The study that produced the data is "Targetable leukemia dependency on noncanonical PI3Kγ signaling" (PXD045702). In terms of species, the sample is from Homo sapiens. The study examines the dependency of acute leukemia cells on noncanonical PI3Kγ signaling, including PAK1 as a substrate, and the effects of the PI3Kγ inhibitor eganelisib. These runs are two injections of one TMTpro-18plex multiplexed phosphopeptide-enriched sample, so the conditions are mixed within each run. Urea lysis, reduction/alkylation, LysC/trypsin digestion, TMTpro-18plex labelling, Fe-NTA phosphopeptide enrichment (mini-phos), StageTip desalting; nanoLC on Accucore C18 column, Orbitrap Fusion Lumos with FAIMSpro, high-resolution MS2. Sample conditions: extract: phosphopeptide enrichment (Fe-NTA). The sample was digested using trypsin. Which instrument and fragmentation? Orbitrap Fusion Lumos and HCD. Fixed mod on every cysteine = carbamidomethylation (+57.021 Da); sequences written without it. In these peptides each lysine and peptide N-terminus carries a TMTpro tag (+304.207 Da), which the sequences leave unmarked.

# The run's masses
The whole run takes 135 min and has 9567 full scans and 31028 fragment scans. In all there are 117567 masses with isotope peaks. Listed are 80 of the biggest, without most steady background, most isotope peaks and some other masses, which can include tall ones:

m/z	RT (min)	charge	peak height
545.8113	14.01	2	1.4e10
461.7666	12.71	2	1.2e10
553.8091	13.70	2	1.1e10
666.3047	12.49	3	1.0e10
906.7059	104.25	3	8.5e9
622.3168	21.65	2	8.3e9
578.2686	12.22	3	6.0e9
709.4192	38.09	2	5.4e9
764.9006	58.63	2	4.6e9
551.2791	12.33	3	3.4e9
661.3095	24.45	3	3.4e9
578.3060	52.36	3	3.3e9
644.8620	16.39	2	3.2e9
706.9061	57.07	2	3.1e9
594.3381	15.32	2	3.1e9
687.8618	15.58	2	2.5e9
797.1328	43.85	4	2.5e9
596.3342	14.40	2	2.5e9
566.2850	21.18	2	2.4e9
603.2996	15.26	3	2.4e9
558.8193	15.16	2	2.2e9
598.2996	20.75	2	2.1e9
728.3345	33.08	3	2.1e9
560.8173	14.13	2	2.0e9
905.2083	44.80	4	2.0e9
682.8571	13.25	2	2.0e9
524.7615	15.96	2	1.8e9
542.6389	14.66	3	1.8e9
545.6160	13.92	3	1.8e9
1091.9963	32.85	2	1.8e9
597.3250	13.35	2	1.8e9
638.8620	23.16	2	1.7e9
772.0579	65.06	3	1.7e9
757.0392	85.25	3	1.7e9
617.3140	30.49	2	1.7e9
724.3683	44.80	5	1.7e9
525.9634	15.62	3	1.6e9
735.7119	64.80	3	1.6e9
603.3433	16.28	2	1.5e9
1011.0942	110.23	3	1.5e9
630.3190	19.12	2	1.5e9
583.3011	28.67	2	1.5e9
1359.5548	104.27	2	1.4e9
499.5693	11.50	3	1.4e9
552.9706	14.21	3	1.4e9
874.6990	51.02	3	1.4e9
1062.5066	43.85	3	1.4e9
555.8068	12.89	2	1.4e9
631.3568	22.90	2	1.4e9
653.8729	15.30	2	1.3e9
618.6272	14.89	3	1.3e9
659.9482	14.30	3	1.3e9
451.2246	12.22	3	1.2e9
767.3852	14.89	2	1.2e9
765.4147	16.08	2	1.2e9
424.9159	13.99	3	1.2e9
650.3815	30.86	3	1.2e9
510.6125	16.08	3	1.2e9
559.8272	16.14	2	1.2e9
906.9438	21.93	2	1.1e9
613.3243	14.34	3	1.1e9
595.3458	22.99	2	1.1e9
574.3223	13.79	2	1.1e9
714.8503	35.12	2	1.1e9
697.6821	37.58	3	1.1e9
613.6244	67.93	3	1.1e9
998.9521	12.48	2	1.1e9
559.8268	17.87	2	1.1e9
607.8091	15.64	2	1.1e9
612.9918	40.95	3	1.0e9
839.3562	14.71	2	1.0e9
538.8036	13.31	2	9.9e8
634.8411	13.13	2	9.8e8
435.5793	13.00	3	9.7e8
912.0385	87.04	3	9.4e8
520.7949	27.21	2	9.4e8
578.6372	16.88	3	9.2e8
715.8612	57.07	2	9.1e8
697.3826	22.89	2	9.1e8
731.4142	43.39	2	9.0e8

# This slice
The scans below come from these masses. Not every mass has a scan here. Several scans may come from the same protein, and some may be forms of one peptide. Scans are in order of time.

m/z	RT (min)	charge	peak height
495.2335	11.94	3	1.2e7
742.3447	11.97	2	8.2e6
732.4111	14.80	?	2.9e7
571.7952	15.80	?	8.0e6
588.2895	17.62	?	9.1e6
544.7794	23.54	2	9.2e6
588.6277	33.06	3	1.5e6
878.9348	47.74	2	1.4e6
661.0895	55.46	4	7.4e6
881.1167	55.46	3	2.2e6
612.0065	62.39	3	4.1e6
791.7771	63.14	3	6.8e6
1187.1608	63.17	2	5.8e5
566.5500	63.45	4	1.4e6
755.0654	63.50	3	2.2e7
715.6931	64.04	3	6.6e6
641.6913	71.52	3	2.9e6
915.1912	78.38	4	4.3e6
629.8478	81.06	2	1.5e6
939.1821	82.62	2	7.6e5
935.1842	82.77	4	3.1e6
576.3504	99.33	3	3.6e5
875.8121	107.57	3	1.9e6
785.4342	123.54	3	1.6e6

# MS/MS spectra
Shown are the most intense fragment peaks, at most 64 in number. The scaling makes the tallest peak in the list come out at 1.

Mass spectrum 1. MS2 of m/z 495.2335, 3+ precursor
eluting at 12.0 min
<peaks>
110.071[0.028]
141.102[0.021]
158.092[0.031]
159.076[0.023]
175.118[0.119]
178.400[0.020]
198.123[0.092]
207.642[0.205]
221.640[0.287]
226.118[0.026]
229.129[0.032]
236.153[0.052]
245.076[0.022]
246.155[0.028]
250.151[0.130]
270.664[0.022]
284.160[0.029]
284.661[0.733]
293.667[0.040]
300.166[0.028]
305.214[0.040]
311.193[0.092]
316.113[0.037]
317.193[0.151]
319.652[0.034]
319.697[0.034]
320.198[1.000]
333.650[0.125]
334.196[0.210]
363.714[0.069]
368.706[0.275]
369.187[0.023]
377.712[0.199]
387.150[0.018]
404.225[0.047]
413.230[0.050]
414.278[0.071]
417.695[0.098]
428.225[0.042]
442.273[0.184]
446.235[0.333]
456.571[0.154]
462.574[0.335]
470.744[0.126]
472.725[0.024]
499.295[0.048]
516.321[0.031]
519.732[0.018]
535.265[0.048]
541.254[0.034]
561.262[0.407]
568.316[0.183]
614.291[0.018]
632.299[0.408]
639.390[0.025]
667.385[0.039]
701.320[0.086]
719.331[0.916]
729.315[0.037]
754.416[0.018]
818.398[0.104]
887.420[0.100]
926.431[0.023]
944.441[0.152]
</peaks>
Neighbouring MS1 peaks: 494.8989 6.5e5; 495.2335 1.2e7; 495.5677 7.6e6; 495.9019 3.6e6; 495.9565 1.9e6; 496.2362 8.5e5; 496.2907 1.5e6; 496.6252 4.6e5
Rank 1: HGS[+79.9663]VSADEAAR [confident]
Peak assignments:
110.071: imm H
158.092: y1-NH3
159.076: SA internal
175.118: y1
221.640: b1^2
229.129: y2-NH3
245.076: DE internal
246.155: y2
250.151: b2^2
284.661: b3-H3PO4^2
300.166: y3-NH3
305.214: cleaved tag
316.113: ADE internal
317.193: y3
333.650: b3^2
334.196: b4-H3PO4^2
377.712: b5-H3PO4^2
387.150: ADEA internal
413.230: b6-H3PO4^2
414.278: a1
417.695: b5-H2O^2
428.225: y4-H2O
442.273: b1
446.235: y4
462.574: precursor-H3PO4^3
470.744: b7-H3PO4^2
472.725: y10-H3PO4^2
499.295: b2
519.732: b7^2
535.265: b8-H3PO4^2
561.262: y5
568.316: b3-H3PO4
614.291: y6-H2O
632.299: y6
667.385: b4-H3PO4
701.320: y7-H2O
719.331: y7
754.416: b5-H3PO4
818.398: y8
887.420: y9-H3PO4
944.441: y10-H3PO4

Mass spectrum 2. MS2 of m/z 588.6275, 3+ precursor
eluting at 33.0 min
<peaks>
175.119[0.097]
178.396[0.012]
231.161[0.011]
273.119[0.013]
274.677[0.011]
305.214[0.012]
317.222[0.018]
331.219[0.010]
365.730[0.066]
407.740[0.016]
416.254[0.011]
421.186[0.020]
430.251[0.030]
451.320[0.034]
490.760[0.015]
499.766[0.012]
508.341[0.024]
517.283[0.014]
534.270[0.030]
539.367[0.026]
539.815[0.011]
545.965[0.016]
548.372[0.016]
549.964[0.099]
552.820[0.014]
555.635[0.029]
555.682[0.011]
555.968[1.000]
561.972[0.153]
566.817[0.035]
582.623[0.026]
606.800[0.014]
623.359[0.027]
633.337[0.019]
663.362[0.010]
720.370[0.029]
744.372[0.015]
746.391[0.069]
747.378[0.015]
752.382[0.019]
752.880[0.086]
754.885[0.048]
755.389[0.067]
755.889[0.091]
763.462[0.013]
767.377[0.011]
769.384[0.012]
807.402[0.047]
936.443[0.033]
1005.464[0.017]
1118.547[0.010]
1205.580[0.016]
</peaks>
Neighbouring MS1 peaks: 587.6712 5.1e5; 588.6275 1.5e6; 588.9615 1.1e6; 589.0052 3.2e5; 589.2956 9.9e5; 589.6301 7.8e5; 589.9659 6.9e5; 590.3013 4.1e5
Rank 1: RSLS[+79.9663]ESSVIMDR [confident]
Peak assignments:
175.119: y1
231.161: b1^2
273.119: y2-NH3
274.677: b2^2
305.214: cleaved tag
331.219: b3^2
365.730: b4-H3PO4^2
421.186: y3
430.251: b5-H3PO4^2
517.283: b7-H3PO4^2
534.270: y4
555.968: precursor-H3PO4^3
566.817: b8-H3PO4^2
582.623: precursor-H2O^3
606.800: b8-H2O^2
623.359: b9-H3PO4^2
633.337: y5
720.370: y6
746.391: b11-H3PO4^2
807.402: y7
936.443: y8
1005.464: y9-H3PO4
1118.547: y10-H3PO4
1205.580: y11-H3PO4

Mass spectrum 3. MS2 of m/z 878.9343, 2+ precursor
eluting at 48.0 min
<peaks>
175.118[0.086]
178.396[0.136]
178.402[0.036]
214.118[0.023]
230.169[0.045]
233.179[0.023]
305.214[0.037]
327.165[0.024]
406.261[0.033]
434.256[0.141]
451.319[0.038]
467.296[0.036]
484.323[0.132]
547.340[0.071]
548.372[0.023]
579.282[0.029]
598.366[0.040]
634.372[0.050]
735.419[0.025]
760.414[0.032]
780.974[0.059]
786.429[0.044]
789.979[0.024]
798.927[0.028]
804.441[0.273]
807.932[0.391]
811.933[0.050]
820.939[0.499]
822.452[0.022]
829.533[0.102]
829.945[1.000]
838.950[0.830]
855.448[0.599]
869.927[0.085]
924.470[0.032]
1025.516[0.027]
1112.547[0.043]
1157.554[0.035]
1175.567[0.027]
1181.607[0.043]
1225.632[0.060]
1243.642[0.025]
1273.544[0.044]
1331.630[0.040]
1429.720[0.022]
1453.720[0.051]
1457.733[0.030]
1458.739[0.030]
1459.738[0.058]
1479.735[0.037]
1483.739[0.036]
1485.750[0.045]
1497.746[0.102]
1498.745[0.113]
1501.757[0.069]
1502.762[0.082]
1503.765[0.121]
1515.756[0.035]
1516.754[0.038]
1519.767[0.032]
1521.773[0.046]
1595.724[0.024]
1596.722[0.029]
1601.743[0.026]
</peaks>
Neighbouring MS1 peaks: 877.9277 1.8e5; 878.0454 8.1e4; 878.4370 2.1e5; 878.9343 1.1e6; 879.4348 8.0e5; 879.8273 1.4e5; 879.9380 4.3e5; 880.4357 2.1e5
Rank 1: ELSTS[+79.9663]PCNPIVR [confident]
Peak assignments:
175.118: y1
305.214: cleaved tag
406.261: a1
434.256: b1
467.296: y4-NH3
484.323: y4
547.340: b2
598.366: y5
634.372: b3
735.419: b4
804.441: b5-H3PO4
829.945: precursor-H3PO4^2
855.448: y7
869.927: precursor-H2O^2
924.470: y8-H3PO4
1025.516: y9-H3PO4
1112.547: y10-H3PO4
1175.567: b8-H3PO4
1225.632: y11-H3PO4
1273.544: b8

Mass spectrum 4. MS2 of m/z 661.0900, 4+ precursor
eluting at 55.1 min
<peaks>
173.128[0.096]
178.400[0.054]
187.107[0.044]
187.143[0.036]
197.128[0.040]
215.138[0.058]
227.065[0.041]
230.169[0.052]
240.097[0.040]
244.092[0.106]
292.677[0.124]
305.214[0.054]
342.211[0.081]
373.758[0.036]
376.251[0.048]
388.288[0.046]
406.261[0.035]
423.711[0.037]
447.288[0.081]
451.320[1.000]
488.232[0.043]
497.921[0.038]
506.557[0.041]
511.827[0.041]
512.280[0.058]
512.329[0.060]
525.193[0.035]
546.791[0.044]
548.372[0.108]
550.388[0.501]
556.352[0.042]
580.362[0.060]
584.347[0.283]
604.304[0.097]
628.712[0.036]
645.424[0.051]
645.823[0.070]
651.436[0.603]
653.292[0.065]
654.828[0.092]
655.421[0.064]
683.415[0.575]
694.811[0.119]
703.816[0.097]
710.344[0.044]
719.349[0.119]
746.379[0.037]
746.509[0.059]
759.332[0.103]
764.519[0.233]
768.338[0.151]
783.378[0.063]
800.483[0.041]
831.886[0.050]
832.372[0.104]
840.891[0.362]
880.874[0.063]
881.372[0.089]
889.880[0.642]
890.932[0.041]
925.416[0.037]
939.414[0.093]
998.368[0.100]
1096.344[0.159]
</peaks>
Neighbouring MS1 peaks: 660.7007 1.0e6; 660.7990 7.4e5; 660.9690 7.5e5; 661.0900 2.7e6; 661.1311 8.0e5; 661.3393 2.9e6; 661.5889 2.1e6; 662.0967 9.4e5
Rank 1: AAHVPENS[+79.9663]DTEQDVLTVK [confident]
Peak assignments:
187.143: LT-CO internal
197.128: VP internal
215.138: LT internal
244.092: EN internal
292.677: b3^2
305.214: cleaved tag
342.211: b4^2
373.758: y4-H2O^2
376.251: b1
447.288: b2
451.320: y1
512.280: b7^2
546.791: b8-H3PO4^2
550.388: y2
556.352: a3
584.347: b3
604.304: b9-H3PO4^2
651.436: y3
653.292: b9^2
654.828: b10-H3PO4^2
655.421: a4
683.415: b4
694.811: b10-H2O^2
703.816: b10^2
719.349: b11-H3PO4^2
746.509: y4-H2O
759.332: b11-H2O^2
764.519: y4
768.338: b11^2
783.378: b12-H3PO4^2
832.372: b12^2
840.891: b13-H3PO4^2
880.874: b13-H2O^2
881.372: b13-NH3^2
889.880: b13^2
939.414: b14^2

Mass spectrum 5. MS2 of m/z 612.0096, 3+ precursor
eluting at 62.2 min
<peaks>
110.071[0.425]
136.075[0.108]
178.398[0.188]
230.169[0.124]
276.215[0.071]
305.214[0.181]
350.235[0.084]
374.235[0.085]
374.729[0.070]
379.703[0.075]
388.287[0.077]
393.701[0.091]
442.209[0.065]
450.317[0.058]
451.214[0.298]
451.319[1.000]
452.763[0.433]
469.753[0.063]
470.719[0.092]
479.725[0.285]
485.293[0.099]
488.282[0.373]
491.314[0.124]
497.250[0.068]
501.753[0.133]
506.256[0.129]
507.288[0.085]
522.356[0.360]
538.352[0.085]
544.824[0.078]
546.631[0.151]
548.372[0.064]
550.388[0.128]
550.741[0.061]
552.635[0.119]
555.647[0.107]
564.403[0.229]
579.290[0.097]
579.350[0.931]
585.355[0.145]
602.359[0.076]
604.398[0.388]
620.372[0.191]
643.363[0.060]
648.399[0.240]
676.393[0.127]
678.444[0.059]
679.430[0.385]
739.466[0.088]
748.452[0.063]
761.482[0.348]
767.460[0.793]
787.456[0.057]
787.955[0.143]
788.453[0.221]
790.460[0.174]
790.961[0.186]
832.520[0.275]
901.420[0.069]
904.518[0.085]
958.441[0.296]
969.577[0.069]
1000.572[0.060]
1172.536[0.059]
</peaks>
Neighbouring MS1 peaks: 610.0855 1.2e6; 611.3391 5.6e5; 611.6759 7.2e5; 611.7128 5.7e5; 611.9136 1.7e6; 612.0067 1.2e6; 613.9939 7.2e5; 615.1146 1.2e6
Rank 1: SVIYHALS[+79.9663]QK [confident]
Peak assignments:
110.071: imm H
136.075: imm Y
305.214: cleaved tag
451.319: y1
452.763: b5^2
485.293: y6-H3PO4^2
488.282: b6^2
491.314: b2
544.824: b7^2
579.350: precursor-H3PO4^3
604.398: b3
643.363: b9-H3PO4^2
648.399: y3-H3PO4
739.466: a4
761.482: y4-H3PO4
767.460: b4
832.520: y5-H3PO4
904.518: b5
969.577: y6-H3PO4

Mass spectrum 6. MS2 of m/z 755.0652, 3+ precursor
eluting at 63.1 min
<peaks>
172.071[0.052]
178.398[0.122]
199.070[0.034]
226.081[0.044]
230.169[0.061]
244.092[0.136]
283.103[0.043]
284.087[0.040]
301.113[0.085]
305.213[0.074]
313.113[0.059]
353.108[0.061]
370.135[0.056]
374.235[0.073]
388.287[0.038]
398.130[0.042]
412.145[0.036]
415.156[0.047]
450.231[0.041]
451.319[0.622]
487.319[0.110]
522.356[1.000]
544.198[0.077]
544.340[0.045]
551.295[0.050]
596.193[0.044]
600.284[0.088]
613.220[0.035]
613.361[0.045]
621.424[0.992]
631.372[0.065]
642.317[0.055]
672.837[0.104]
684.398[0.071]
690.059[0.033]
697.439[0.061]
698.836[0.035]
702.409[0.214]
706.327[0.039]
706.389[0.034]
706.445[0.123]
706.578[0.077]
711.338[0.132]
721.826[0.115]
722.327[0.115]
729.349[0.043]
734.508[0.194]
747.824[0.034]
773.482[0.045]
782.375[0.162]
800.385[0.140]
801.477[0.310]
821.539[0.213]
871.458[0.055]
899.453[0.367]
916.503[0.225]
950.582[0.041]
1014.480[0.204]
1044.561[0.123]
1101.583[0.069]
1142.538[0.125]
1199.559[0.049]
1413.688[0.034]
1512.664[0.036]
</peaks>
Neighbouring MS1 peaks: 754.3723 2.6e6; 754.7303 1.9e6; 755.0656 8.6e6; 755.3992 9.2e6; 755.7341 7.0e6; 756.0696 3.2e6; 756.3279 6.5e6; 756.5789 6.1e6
Rank 1: S[+79.9663]IGSAVDQGNESIVAK [confident]
Peak assignments:
172.071: GN internal
244.092: DQ internal
301.113: DQG internal
305.213: cleaved tag
415.156: DQGN internal
451.319: y1
487.319: b2-H3PO4
522.356: y2
544.340: b3-H3PO4
621.424: y3
631.372: b4-H3PO4
642.317: b3
702.409: b5-H3PO4
711.338: b4-H2O
729.349: b4
734.508: y4
782.375: b5-H2O
800.385: b5
801.477: b6-H3PO4
821.539: y5
871.458: a6
899.453: b6
916.503: b7-H3PO4
950.582: y6
1014.480: b7
1044.561: b8-H3PO4
1101.583: b9-H3PO4
1142.538: b8
1199.559: b9
1512.664: b12-NH3

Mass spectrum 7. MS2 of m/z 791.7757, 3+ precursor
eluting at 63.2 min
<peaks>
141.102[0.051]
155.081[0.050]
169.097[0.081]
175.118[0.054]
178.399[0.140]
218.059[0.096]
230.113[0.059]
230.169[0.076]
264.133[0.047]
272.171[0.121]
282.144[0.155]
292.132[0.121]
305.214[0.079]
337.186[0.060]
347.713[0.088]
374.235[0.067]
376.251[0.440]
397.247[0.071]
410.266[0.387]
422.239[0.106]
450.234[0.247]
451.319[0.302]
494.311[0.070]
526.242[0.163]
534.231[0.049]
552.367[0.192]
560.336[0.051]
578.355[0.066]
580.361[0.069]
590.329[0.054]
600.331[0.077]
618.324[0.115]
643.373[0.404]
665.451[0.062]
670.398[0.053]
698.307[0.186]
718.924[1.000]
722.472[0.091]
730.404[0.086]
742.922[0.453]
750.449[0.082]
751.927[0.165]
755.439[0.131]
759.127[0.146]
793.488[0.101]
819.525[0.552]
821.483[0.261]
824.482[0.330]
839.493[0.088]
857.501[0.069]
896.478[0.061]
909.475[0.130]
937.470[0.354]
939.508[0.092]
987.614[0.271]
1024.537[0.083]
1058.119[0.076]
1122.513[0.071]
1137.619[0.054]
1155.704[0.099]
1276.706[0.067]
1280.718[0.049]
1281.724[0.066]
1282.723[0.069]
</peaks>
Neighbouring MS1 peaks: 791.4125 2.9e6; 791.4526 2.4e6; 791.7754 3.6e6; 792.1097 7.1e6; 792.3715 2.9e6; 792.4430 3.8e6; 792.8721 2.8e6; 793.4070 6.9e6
Rank 1: APST[+79.9663]PVPPSPAPAPGLTK [confident]
Peak assignments:
141.102: PA-CO internal
155.081: PG internal
169.097: PA internal
264.133: PPS-H2O internal
282.144: PPS internal
305.214: cleaved tag
337.186: PAPA internal
376.251: b1
410.266: y5^2
450.234: PPSPA internal
451.319: y1
494.311: y7^2
552.367: y2
560.336: b3
578.355: y9^2
643.373: b4-H3PO4
665.451: y3
670.398: y11^2
718.924: y12^2
722.472: y4
819.525: y5
839.493: b6-H3PO4
909.475: a6
937.470: b6
987.614: y7
1155.704: y9

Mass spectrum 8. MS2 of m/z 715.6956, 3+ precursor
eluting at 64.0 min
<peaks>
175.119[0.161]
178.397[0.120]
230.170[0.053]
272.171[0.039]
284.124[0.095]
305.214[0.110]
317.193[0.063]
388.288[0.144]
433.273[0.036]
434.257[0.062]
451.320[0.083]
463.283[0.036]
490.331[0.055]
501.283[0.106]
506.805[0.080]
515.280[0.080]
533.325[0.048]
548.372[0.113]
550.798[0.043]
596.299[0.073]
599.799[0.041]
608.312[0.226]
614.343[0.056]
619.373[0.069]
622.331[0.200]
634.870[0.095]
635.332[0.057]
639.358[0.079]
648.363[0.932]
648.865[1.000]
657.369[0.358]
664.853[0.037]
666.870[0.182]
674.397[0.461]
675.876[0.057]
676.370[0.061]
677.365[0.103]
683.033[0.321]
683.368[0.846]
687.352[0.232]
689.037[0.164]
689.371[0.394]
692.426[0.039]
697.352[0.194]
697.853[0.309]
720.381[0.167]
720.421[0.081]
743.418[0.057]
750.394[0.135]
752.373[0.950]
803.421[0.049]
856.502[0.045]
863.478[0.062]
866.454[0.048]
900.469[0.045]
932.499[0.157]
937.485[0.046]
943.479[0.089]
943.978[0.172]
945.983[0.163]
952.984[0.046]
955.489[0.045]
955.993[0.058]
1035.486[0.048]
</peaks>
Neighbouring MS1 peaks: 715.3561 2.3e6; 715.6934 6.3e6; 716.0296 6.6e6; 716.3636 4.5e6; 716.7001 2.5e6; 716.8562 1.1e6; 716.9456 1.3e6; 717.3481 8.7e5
Rank 1: SASSDPADRLS[+79.9663]PFLAAR [confident]
Peak assignments:
175.119: y1
284.124: DPA internal
305.214: cleaved tag
317.193: y3
463.283: b2
506.805: y9-H3PO4^2
596.299: b9^2
648.363: y12-H3PO4^2
648.865: y12-H3PO4^2 13C
657.369: y6-NH3
674.397: y6
683.033: precursor-H3PO4^3
687.352: b11-H3PO4^2
697.352: y12^2
697.853: y12^2 13C
743.418: y7-H3PO4
752.373: b5
856.502: y8-H3PO4
1035.486: b8

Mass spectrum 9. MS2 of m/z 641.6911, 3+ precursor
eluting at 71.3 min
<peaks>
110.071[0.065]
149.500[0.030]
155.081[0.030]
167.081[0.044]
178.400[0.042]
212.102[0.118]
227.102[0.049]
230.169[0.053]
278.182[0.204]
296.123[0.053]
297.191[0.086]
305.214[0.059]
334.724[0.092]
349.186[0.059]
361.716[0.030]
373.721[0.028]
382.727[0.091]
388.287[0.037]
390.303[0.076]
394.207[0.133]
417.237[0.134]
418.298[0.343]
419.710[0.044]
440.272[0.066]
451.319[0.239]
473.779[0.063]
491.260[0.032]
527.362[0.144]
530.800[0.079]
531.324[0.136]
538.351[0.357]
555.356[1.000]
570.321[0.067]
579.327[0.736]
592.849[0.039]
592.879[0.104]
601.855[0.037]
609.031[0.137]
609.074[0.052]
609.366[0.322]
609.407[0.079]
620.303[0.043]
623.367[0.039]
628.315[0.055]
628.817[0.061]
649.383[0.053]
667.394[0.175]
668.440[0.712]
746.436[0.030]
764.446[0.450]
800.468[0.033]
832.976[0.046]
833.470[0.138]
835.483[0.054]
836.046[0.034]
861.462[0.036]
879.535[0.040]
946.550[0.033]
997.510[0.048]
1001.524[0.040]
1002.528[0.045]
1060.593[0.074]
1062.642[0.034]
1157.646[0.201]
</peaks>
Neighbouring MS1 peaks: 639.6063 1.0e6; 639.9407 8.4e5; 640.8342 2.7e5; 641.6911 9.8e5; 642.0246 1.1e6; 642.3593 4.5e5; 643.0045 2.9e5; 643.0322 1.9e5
Rank 1: IHIPGGLS[+79.9663]PESK [confident]
Peak assignments:
110.071: imm H
155.081: PG internal
212.102: PGG internal
227.102: PE internal
278.182: b2^2
305.214: cleaved tag
334.724: b3^2
373.721: y4-H2O^2
382.727: y4^2
390.303: a1
417.237: y5-H3PO4^2
418.298: b1
440.272: b6^2
451.319: y1
473.779: y6-H3PO4^2
527.362: a2
530.800: y8-H3PO4^2
531.324: b8-H3PO4^2
538.351: y2
555.356: b2
579.327: y9-H3PO4^2
609.031: precursor-H3PO4^3
628.315: y9^2
628.817: y9^2 13C
649.383: y3-H2O
667.394: y3
668.440: b3
746.436: y4-H2O
764.446: y4
833.470: y5-H3PO4
879.535: b6
946.550: y6-H3PO4
1060.593: y8-H3PO4
1157.646: y9-H3PO4

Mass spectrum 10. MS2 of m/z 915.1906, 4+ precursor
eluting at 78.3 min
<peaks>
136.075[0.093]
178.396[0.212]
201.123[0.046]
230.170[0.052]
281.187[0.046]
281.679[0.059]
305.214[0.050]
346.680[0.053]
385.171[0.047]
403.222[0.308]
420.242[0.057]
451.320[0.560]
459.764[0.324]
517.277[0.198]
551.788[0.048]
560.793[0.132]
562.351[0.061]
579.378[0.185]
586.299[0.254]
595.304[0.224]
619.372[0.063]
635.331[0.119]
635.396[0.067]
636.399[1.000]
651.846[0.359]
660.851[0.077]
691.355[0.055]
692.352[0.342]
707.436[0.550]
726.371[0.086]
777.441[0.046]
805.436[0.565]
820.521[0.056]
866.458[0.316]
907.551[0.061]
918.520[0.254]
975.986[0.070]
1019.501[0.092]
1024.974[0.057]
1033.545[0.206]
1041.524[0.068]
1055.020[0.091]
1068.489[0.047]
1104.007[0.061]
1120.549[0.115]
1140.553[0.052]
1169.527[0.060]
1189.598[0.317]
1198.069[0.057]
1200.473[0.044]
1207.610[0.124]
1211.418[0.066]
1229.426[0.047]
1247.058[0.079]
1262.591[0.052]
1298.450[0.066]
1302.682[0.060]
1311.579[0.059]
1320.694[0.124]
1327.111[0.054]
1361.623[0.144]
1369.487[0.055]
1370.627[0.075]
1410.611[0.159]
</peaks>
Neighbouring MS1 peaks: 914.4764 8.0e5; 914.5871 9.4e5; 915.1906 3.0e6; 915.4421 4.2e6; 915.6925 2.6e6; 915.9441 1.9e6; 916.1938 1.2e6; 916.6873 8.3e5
Rank 1: DSQGLLDSSLMASGTASRS[+79.9663]EDEESLAGQK [likely]; alternatively DSQGLLDSSLMASGTAS[+79.9663]RSEDEESLAGQK [unlikely]; alternatively DSQGLLDSSLMASGT[+79.9663]ASRSEDEESLAGQK [unlikely]
Peak assignments (best match):
201.123: SL internal
281.679: y2-NH3^2
305.214: cleaved tag
420.242: b1
451.320: y1
562.351: y2-NH3
579.378: y2
619.372: y3-NH3
635.331: b3
636.399: y3
692.352: b4
707.436: y4
777.441: a5
805.436: b5
820.521: y5
907.551: y6
918.520: b6
975.986: y16-H3PO4^2
1019.501: y17-H3PO4^2
1024.974: y16^2
1033.545: b7
1041.524: b18^2
1055.020: y18-H3PO4^2
1068.489: y17^2
1104.007: y18^2
1120.549: y19-H3PO4^2
1140.553: b20-H3PO4^2
1169.527: y19^2
1189.598: b9-H2O
1198.069: b21-H3PO4^2
1207.610: b9
1247.058: b21^2
1262.591: b22-H3PO4^2
1302.682: b10-H2O
1311.579: b22^2
1320.694: b10
1327.111: b23-H3PO4^2
1361.623: y23-H2O^2
1370.627: y23^2
1410.611: b24-H2O^2

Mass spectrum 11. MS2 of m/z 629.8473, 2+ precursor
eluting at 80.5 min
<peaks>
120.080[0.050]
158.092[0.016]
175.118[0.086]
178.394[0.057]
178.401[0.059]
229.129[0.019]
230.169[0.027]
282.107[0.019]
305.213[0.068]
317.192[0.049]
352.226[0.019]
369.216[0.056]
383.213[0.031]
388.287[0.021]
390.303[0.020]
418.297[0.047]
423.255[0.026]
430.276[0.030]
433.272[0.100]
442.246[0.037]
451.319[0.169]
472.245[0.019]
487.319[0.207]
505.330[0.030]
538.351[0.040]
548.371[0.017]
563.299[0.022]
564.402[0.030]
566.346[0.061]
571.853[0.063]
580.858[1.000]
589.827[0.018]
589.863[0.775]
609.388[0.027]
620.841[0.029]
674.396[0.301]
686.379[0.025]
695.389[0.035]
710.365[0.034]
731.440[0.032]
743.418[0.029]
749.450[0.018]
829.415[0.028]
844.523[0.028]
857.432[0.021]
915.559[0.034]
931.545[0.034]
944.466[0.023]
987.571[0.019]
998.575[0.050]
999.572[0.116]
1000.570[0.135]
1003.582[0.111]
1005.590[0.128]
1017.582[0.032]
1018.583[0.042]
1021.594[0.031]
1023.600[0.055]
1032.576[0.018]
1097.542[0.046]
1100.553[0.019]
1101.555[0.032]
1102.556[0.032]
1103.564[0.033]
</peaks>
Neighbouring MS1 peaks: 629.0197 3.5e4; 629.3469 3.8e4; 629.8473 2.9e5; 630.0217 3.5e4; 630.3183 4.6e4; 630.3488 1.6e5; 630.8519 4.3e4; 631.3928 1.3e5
Against scan 8, the neutral mass is about 886.38 Da lighter. Shared peaks include that scan's y1, y3 and y6.
Rank 1: LS[+79.9663]PFLAAR [confident]
Peak assignments:
120.080: imm F
158.092: y1-NH3
175.118: y1
229.129: y2-NH3
305.213: cleaved tag
317.192: y3
390.303: a1
418.297: b1
430.276: y4
487.319: b2-H3PO4
580.858: precursor-H3PO4^2
620.841: precursor-H2O^2
674.396: y6
731.440: b4-H3PO4
743.418: y7-H3PO4
829.415: b4
844.523: b5-H3PO4
915.559: b6-H3PO4

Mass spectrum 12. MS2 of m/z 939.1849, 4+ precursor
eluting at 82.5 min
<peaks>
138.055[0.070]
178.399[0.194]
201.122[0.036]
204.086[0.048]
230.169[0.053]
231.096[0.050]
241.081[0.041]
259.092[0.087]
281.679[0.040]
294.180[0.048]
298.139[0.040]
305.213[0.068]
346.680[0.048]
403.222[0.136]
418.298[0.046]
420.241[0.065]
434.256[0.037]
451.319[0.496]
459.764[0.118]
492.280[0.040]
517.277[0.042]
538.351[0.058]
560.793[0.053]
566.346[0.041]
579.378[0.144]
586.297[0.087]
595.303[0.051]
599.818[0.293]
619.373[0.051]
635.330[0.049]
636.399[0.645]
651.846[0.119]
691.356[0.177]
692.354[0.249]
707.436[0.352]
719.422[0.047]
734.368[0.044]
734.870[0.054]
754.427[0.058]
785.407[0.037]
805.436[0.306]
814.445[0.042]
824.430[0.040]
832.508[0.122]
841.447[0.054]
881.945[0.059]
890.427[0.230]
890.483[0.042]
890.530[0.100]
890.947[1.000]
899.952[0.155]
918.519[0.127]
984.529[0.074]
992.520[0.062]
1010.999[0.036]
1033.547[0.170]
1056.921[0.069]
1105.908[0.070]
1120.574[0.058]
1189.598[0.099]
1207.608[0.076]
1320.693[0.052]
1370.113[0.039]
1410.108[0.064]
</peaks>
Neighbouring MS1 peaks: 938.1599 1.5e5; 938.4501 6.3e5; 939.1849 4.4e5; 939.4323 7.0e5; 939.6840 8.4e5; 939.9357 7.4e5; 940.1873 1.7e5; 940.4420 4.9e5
Rank 1: DSQGLLDSSLM[+15.9949]ASGTAS[+79.9663]RS[+79.9663]EDEESLAGQK [unlikely]; alternatively DSQGLLDSSLM[+15.9949]AS[+79.9663]GTAS[+79.9663]RSEDEESLAGQK [unlikely]; alternatively DSQGLLDSSLM[+15.9949]AS[+79.9663]GTASRS[+79.9663]EDEESLAGQK [unlikely]; alternatively DSQGLLDSSLM[+15.9949]ASGTASRS[+79.9663]EDEES[+79.9663]LAGQK [unlikely]
Peak assignments (best match):
201.122: SL internal
231.096: EE-CO internal
241.081: EE-H2O internal
259.092: EE internal
281.679: y2-NH3^2
305.213: cleaved tag
420.241: b1
451.319: y1
579.378: y2
619.373: y3-NH3
635.330: b3
636.399: y3
692.354: b4
707.436: y4
805.436: b5
890.530: y6-NH3
918.519: b6
1033.547: b7
1120.574: b8
1189.598: b9-H2O
1207.608: b9
1320.693: b10

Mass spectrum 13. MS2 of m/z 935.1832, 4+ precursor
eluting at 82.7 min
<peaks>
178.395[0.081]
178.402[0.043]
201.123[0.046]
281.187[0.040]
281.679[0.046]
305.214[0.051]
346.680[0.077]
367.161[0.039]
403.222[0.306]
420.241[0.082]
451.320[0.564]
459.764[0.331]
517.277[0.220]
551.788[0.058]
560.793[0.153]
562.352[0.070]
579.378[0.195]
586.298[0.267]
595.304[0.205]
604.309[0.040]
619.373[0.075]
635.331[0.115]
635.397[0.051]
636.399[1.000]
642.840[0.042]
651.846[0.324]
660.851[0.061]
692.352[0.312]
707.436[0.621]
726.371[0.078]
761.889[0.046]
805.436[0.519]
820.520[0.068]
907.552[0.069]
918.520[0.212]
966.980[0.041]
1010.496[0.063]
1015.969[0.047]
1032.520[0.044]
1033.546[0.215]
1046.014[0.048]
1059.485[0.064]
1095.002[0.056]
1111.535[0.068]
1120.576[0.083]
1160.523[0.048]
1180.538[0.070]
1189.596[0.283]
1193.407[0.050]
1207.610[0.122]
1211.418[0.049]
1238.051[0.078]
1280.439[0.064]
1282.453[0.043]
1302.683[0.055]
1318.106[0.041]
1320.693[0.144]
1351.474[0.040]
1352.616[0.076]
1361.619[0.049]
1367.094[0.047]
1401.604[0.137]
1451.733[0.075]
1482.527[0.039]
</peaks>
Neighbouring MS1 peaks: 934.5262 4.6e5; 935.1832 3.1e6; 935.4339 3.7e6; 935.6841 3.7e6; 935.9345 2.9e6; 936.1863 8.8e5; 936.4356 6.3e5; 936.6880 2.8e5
Rank 1: DSQGLLDSSLMASGTAS[+79.9663]RS[+79.9663]EDEESLAGQK [possible]; alternatively DSQGLLDSSLMASGT[+79.9663]ASRS[+79.9663]EDEESLAGQK [unlikely]; alternatively DSQGLLDSSLMASGT[+79.9663]AS[+79.9663]RSEDEESLAGQK [unlikely]; alternatively DSQGLLDSSLMAS[+79.9663]GTASRS[+79.9663]EDEESLAGQK [unlikely]
Peak assignments (best match):
201.123: SL internal
281.679: y2-NH3^2
305.214: cleaved tag
420.241: b1
451.320: y1
562.352: y2-NH3
579.378: y2
619.373: y3-NH3
635.331: b3
636.399: y3
692.352: b4
707.436: y4
805.436: b5
820.520: y5
907.552: y6
918.520: b6
1015.969: y16-H3PO4^2
1032.520: b18-H3PO4^2
1033.546: b7
1059.485: y17-H3PO4^2
1095.002: y18-H3PO4^2
1120.576: b8
1160.523: y19-H3PO4^2
1180.538: b20-H3PO4^2
1189.596: b9-H2O
1207.610: b9
1238.051: b21-H3PO4^2
1302.683: b10-H2O
1320.693: b10
1361.619: y23-H3PO4^2
1367.094: b23-H3PO4^2
1401.604: y23-H2O^2
1451.733: b11

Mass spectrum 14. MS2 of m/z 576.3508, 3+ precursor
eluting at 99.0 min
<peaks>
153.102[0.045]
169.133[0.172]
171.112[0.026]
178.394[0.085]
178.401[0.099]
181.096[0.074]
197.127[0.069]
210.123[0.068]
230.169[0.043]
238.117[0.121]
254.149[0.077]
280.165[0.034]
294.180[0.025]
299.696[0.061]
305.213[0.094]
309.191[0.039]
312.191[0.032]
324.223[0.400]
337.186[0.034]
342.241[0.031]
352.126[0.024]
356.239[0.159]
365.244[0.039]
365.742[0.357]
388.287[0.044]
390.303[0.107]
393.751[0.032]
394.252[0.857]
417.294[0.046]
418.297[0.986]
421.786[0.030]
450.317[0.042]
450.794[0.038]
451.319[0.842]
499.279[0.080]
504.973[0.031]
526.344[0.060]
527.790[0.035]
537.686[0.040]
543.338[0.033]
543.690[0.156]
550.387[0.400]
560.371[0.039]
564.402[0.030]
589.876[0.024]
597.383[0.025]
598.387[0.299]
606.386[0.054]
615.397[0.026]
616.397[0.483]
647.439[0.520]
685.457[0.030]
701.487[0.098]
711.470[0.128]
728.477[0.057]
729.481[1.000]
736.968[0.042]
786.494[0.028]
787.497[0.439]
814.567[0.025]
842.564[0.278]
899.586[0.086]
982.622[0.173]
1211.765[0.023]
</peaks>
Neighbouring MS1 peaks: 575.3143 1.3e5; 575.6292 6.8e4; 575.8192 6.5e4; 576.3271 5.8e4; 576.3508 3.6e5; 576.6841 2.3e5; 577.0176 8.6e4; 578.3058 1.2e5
Rank 1: IPTLIGT[+79.9663]PVK [confident]
Peak assignments:
169.133: PV-CO internal
171.112: IG internal
197.127: PV internal
294.180: PTL-H2O internal
305.213: cleaved tag
312.191: PTL internal
324.223: y3^2
352.126: IGT[+79.9663] internal
365.742: y4-H3PO4^2
390.303: a1
394.252: y5-H3PO4^2
418.297: b1
450.794: y6-H3PO4^2
451.319: y1
543.690: precursor-H3PO4^3
550.387: y2
598.387: b3-H2O
606.386: y9-H3PO4^2
616.397: b3
647.439: y3
701.487: a4
711.470: b4-H2O
729.481: b4
787.497: y5-H3PO4
814.567: a5
842.564: b5
899.586: b6
982.622: b7-H3PO4
1211.765: y9-H3PO4

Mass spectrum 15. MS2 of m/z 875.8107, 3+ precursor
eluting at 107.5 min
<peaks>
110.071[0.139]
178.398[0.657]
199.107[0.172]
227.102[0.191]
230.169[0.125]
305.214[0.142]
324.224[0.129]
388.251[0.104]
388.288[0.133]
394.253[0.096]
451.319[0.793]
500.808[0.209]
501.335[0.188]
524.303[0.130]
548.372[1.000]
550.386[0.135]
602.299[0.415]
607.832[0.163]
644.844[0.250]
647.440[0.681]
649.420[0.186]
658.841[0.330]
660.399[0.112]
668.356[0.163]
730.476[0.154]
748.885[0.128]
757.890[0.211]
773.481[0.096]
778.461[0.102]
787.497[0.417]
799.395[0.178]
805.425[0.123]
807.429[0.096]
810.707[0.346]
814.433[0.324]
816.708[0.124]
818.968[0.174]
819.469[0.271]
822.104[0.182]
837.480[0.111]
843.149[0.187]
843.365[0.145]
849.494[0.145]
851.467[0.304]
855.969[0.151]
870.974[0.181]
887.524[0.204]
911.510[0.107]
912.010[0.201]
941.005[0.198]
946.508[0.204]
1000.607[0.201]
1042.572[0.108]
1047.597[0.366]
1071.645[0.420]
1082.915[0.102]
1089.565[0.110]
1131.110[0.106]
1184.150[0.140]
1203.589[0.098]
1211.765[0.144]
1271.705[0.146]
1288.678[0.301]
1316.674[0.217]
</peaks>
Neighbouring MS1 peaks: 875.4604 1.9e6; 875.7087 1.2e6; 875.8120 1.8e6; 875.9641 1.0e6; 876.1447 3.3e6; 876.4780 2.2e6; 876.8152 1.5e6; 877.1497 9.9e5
Against scan 14, this peptide measures about 898.38 Da heavier. Recurring here: that scan's y1, y2, y3 and y3^2. Shifted by that mass: scan 14's b1 to 1316.674 (b8 here).
Rank 1: DRCPLPCIPTLIGT[+79.9663]PVK [confident]
Peak assignments:
305.214: cleaved tag
324.224: y3^2
394.253: y5-H3PO4^2
451.319: y1
550.386: y2
602.299: b7^2
647.440: y3
658.841: b8^2
730.476: y4-H3PO4
748.885: b10-H2O^2
757.890: b10^2
787.497: y5-H3PO4
805.425: b11-H2O^2
814.433: b11^2
843.149: precursor-H3PO4^3
870.974: b12^2
941.005: b14-H3PO4^2
946.508: b5
1203.589: b7
1211.765: y9-H3PO4
1288.678: a8
1316.674: b8

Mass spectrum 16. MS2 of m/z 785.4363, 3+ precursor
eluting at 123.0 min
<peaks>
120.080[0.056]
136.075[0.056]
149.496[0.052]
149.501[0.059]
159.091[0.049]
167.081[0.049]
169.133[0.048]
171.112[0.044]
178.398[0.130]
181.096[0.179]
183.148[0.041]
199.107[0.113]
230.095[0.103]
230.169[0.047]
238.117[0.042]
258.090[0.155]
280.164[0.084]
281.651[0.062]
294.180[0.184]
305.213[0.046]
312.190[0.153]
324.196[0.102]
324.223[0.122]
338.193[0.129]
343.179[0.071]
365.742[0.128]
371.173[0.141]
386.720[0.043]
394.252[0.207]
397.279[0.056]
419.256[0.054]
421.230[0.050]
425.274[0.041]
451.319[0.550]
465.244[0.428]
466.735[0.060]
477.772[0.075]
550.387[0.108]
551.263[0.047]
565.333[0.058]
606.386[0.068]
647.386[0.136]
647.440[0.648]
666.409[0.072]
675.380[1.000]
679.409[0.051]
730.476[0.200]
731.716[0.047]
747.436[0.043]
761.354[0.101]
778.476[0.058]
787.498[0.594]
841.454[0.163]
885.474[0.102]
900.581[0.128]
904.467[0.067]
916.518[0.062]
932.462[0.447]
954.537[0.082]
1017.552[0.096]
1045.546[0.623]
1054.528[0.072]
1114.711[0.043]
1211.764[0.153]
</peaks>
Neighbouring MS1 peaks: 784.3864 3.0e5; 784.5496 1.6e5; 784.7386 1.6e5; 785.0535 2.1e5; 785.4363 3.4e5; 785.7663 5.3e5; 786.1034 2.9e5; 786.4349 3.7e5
Relative to scan 15, this peptide measures about 271.12 Da lighter. Recurring here: scan 15's y1, y2, y3 and y3^2. Moved by the same mass: scan 15's b5 to 675.380 (b3 here), b7 to 932.462 (b5 here), b8 to 1045.546 (b6 here).
Rank 1: CPLPCIPTLIGT[+79.9663]PVK [confident]
Peak assignments:
171.112: IG internal
181.096: PT-H2O internal
199.107: PT internal
230.095: PC-CO internal
258.090: PC internal
294.180: IPT-H2O internal
305.213: cleaved tag
312.190: IPT internal
324.223: y3^2
365.742: y4-H3PO4^2
371.173: LPC internal
394.252: y5-H3PO4^2
425.274: IPTL internal
451.319: y1
465.244: b1
550.387: y2
606.386: y9-H3PO4^2
647.386: a3
647.440: y3
675.380: b3
730.476: y4-H3PO4
787.498: y5-H3PO4
885.474: y5
900.581: y6-H3PO4
904.467: a5
932.462: b5
1017.552: a6
1045.546: b6
1114.711: y8-H3PO4
1211.764: y9-H3PO4

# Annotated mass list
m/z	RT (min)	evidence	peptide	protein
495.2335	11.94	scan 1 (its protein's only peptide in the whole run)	HGS[+79.9663]VSADEAAR	CLN6 (rests on one peptide)
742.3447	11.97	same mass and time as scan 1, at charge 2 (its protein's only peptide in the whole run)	HGS[+79.9663]VSADEAAR	CLN6 (rests on one peptide)
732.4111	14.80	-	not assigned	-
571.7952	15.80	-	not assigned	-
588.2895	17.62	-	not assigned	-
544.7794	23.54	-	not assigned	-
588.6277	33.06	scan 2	RSLS[+79.9663]ESSVIMDR	ZNF106
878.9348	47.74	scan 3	ELSTS[+79.9663]PCNPIVR	ZNF106
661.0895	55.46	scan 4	AAHVPENS[+79.9663]DTEQDVLTVK	ZNF106
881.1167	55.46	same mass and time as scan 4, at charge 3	AAHVPENS[+79.9663]DTEQDVLTVK	ZNF106
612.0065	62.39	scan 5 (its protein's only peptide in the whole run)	SVIYHALS[+79.9663]QK	POP4 (rests on one peptide)
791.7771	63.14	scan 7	APST[+79.9663]PVPPSPAPAPGLTK	MCRS1
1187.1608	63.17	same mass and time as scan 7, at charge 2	APST[+79.9663]PVPPSPAPAPGLTK	MCRS1
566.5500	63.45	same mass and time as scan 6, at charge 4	S[+79.9663]IGSAVDQGNESIVAK	RACGAP1
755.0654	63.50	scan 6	S[+79.9663]IGSAVDQGNESIVAK	RACGAP1
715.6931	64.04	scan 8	SASSDPADRLS[+79.9663]PFLAAR	TBC1D24
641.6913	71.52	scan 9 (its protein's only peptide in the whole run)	IHIPGGLS[+79.9663]PESK	EEFSEC (rests on one peptide)
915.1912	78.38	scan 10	DSQGLLDSSLMASGTASRS[+79.9663]EDEESLAGQK (site uncertain)	MCRS1
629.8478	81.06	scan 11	LS[+79.9663]PFLAAR	TBC1D24
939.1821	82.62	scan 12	DSQGLLDSSLM[+15.9949]ASGTAS[+79.9663]RS[+79.9663]EDEESLAGQK (only a guess)	MCRS1, if the peptide is right
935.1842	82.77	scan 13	DSQGLLDSSLMASGTAS[+79.9663]RS[+79.9663]EDEESLAGQK (site uncertain)	MCRS1
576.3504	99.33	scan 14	IPTLIGT[+79.9663]PVK	RACGAP1
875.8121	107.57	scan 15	DRCPLPCIPTLIGT[+79.9663]PVK	RACGAP1
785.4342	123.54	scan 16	CPLPCIPTLIGT[+79.9663]PVK	RACGAP1

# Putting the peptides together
- Scans 2, 3 and 4: 3 peptides of Zinc finger protein 106 (ZNF106, Q9H2Y7). These scans cover residues 637-648, 858-869 and 1363-1380 of its 1883 residues.
- Scans 6, 14, 15 and 16: 4 peptides of Rac GTPase-activating protein 1 (RACGAP1, Q9H0H5). These scans cover residues 203-218 and 329-345 of its 632 residues.
- Scans 7, 10 and 13: 2 peptides of Microspherule protein 1 (MCRS1, Q96EZ8). These scans cover residues 4-32 and 100-117 of its 462 residues. Scan 12 may belong here too.
- Scans 8 and 11: 2 peptides of TBC1 domain family member 24 (TBC1D24, Q9ULP9). These scans cover residues 470-486 of its 559 residues.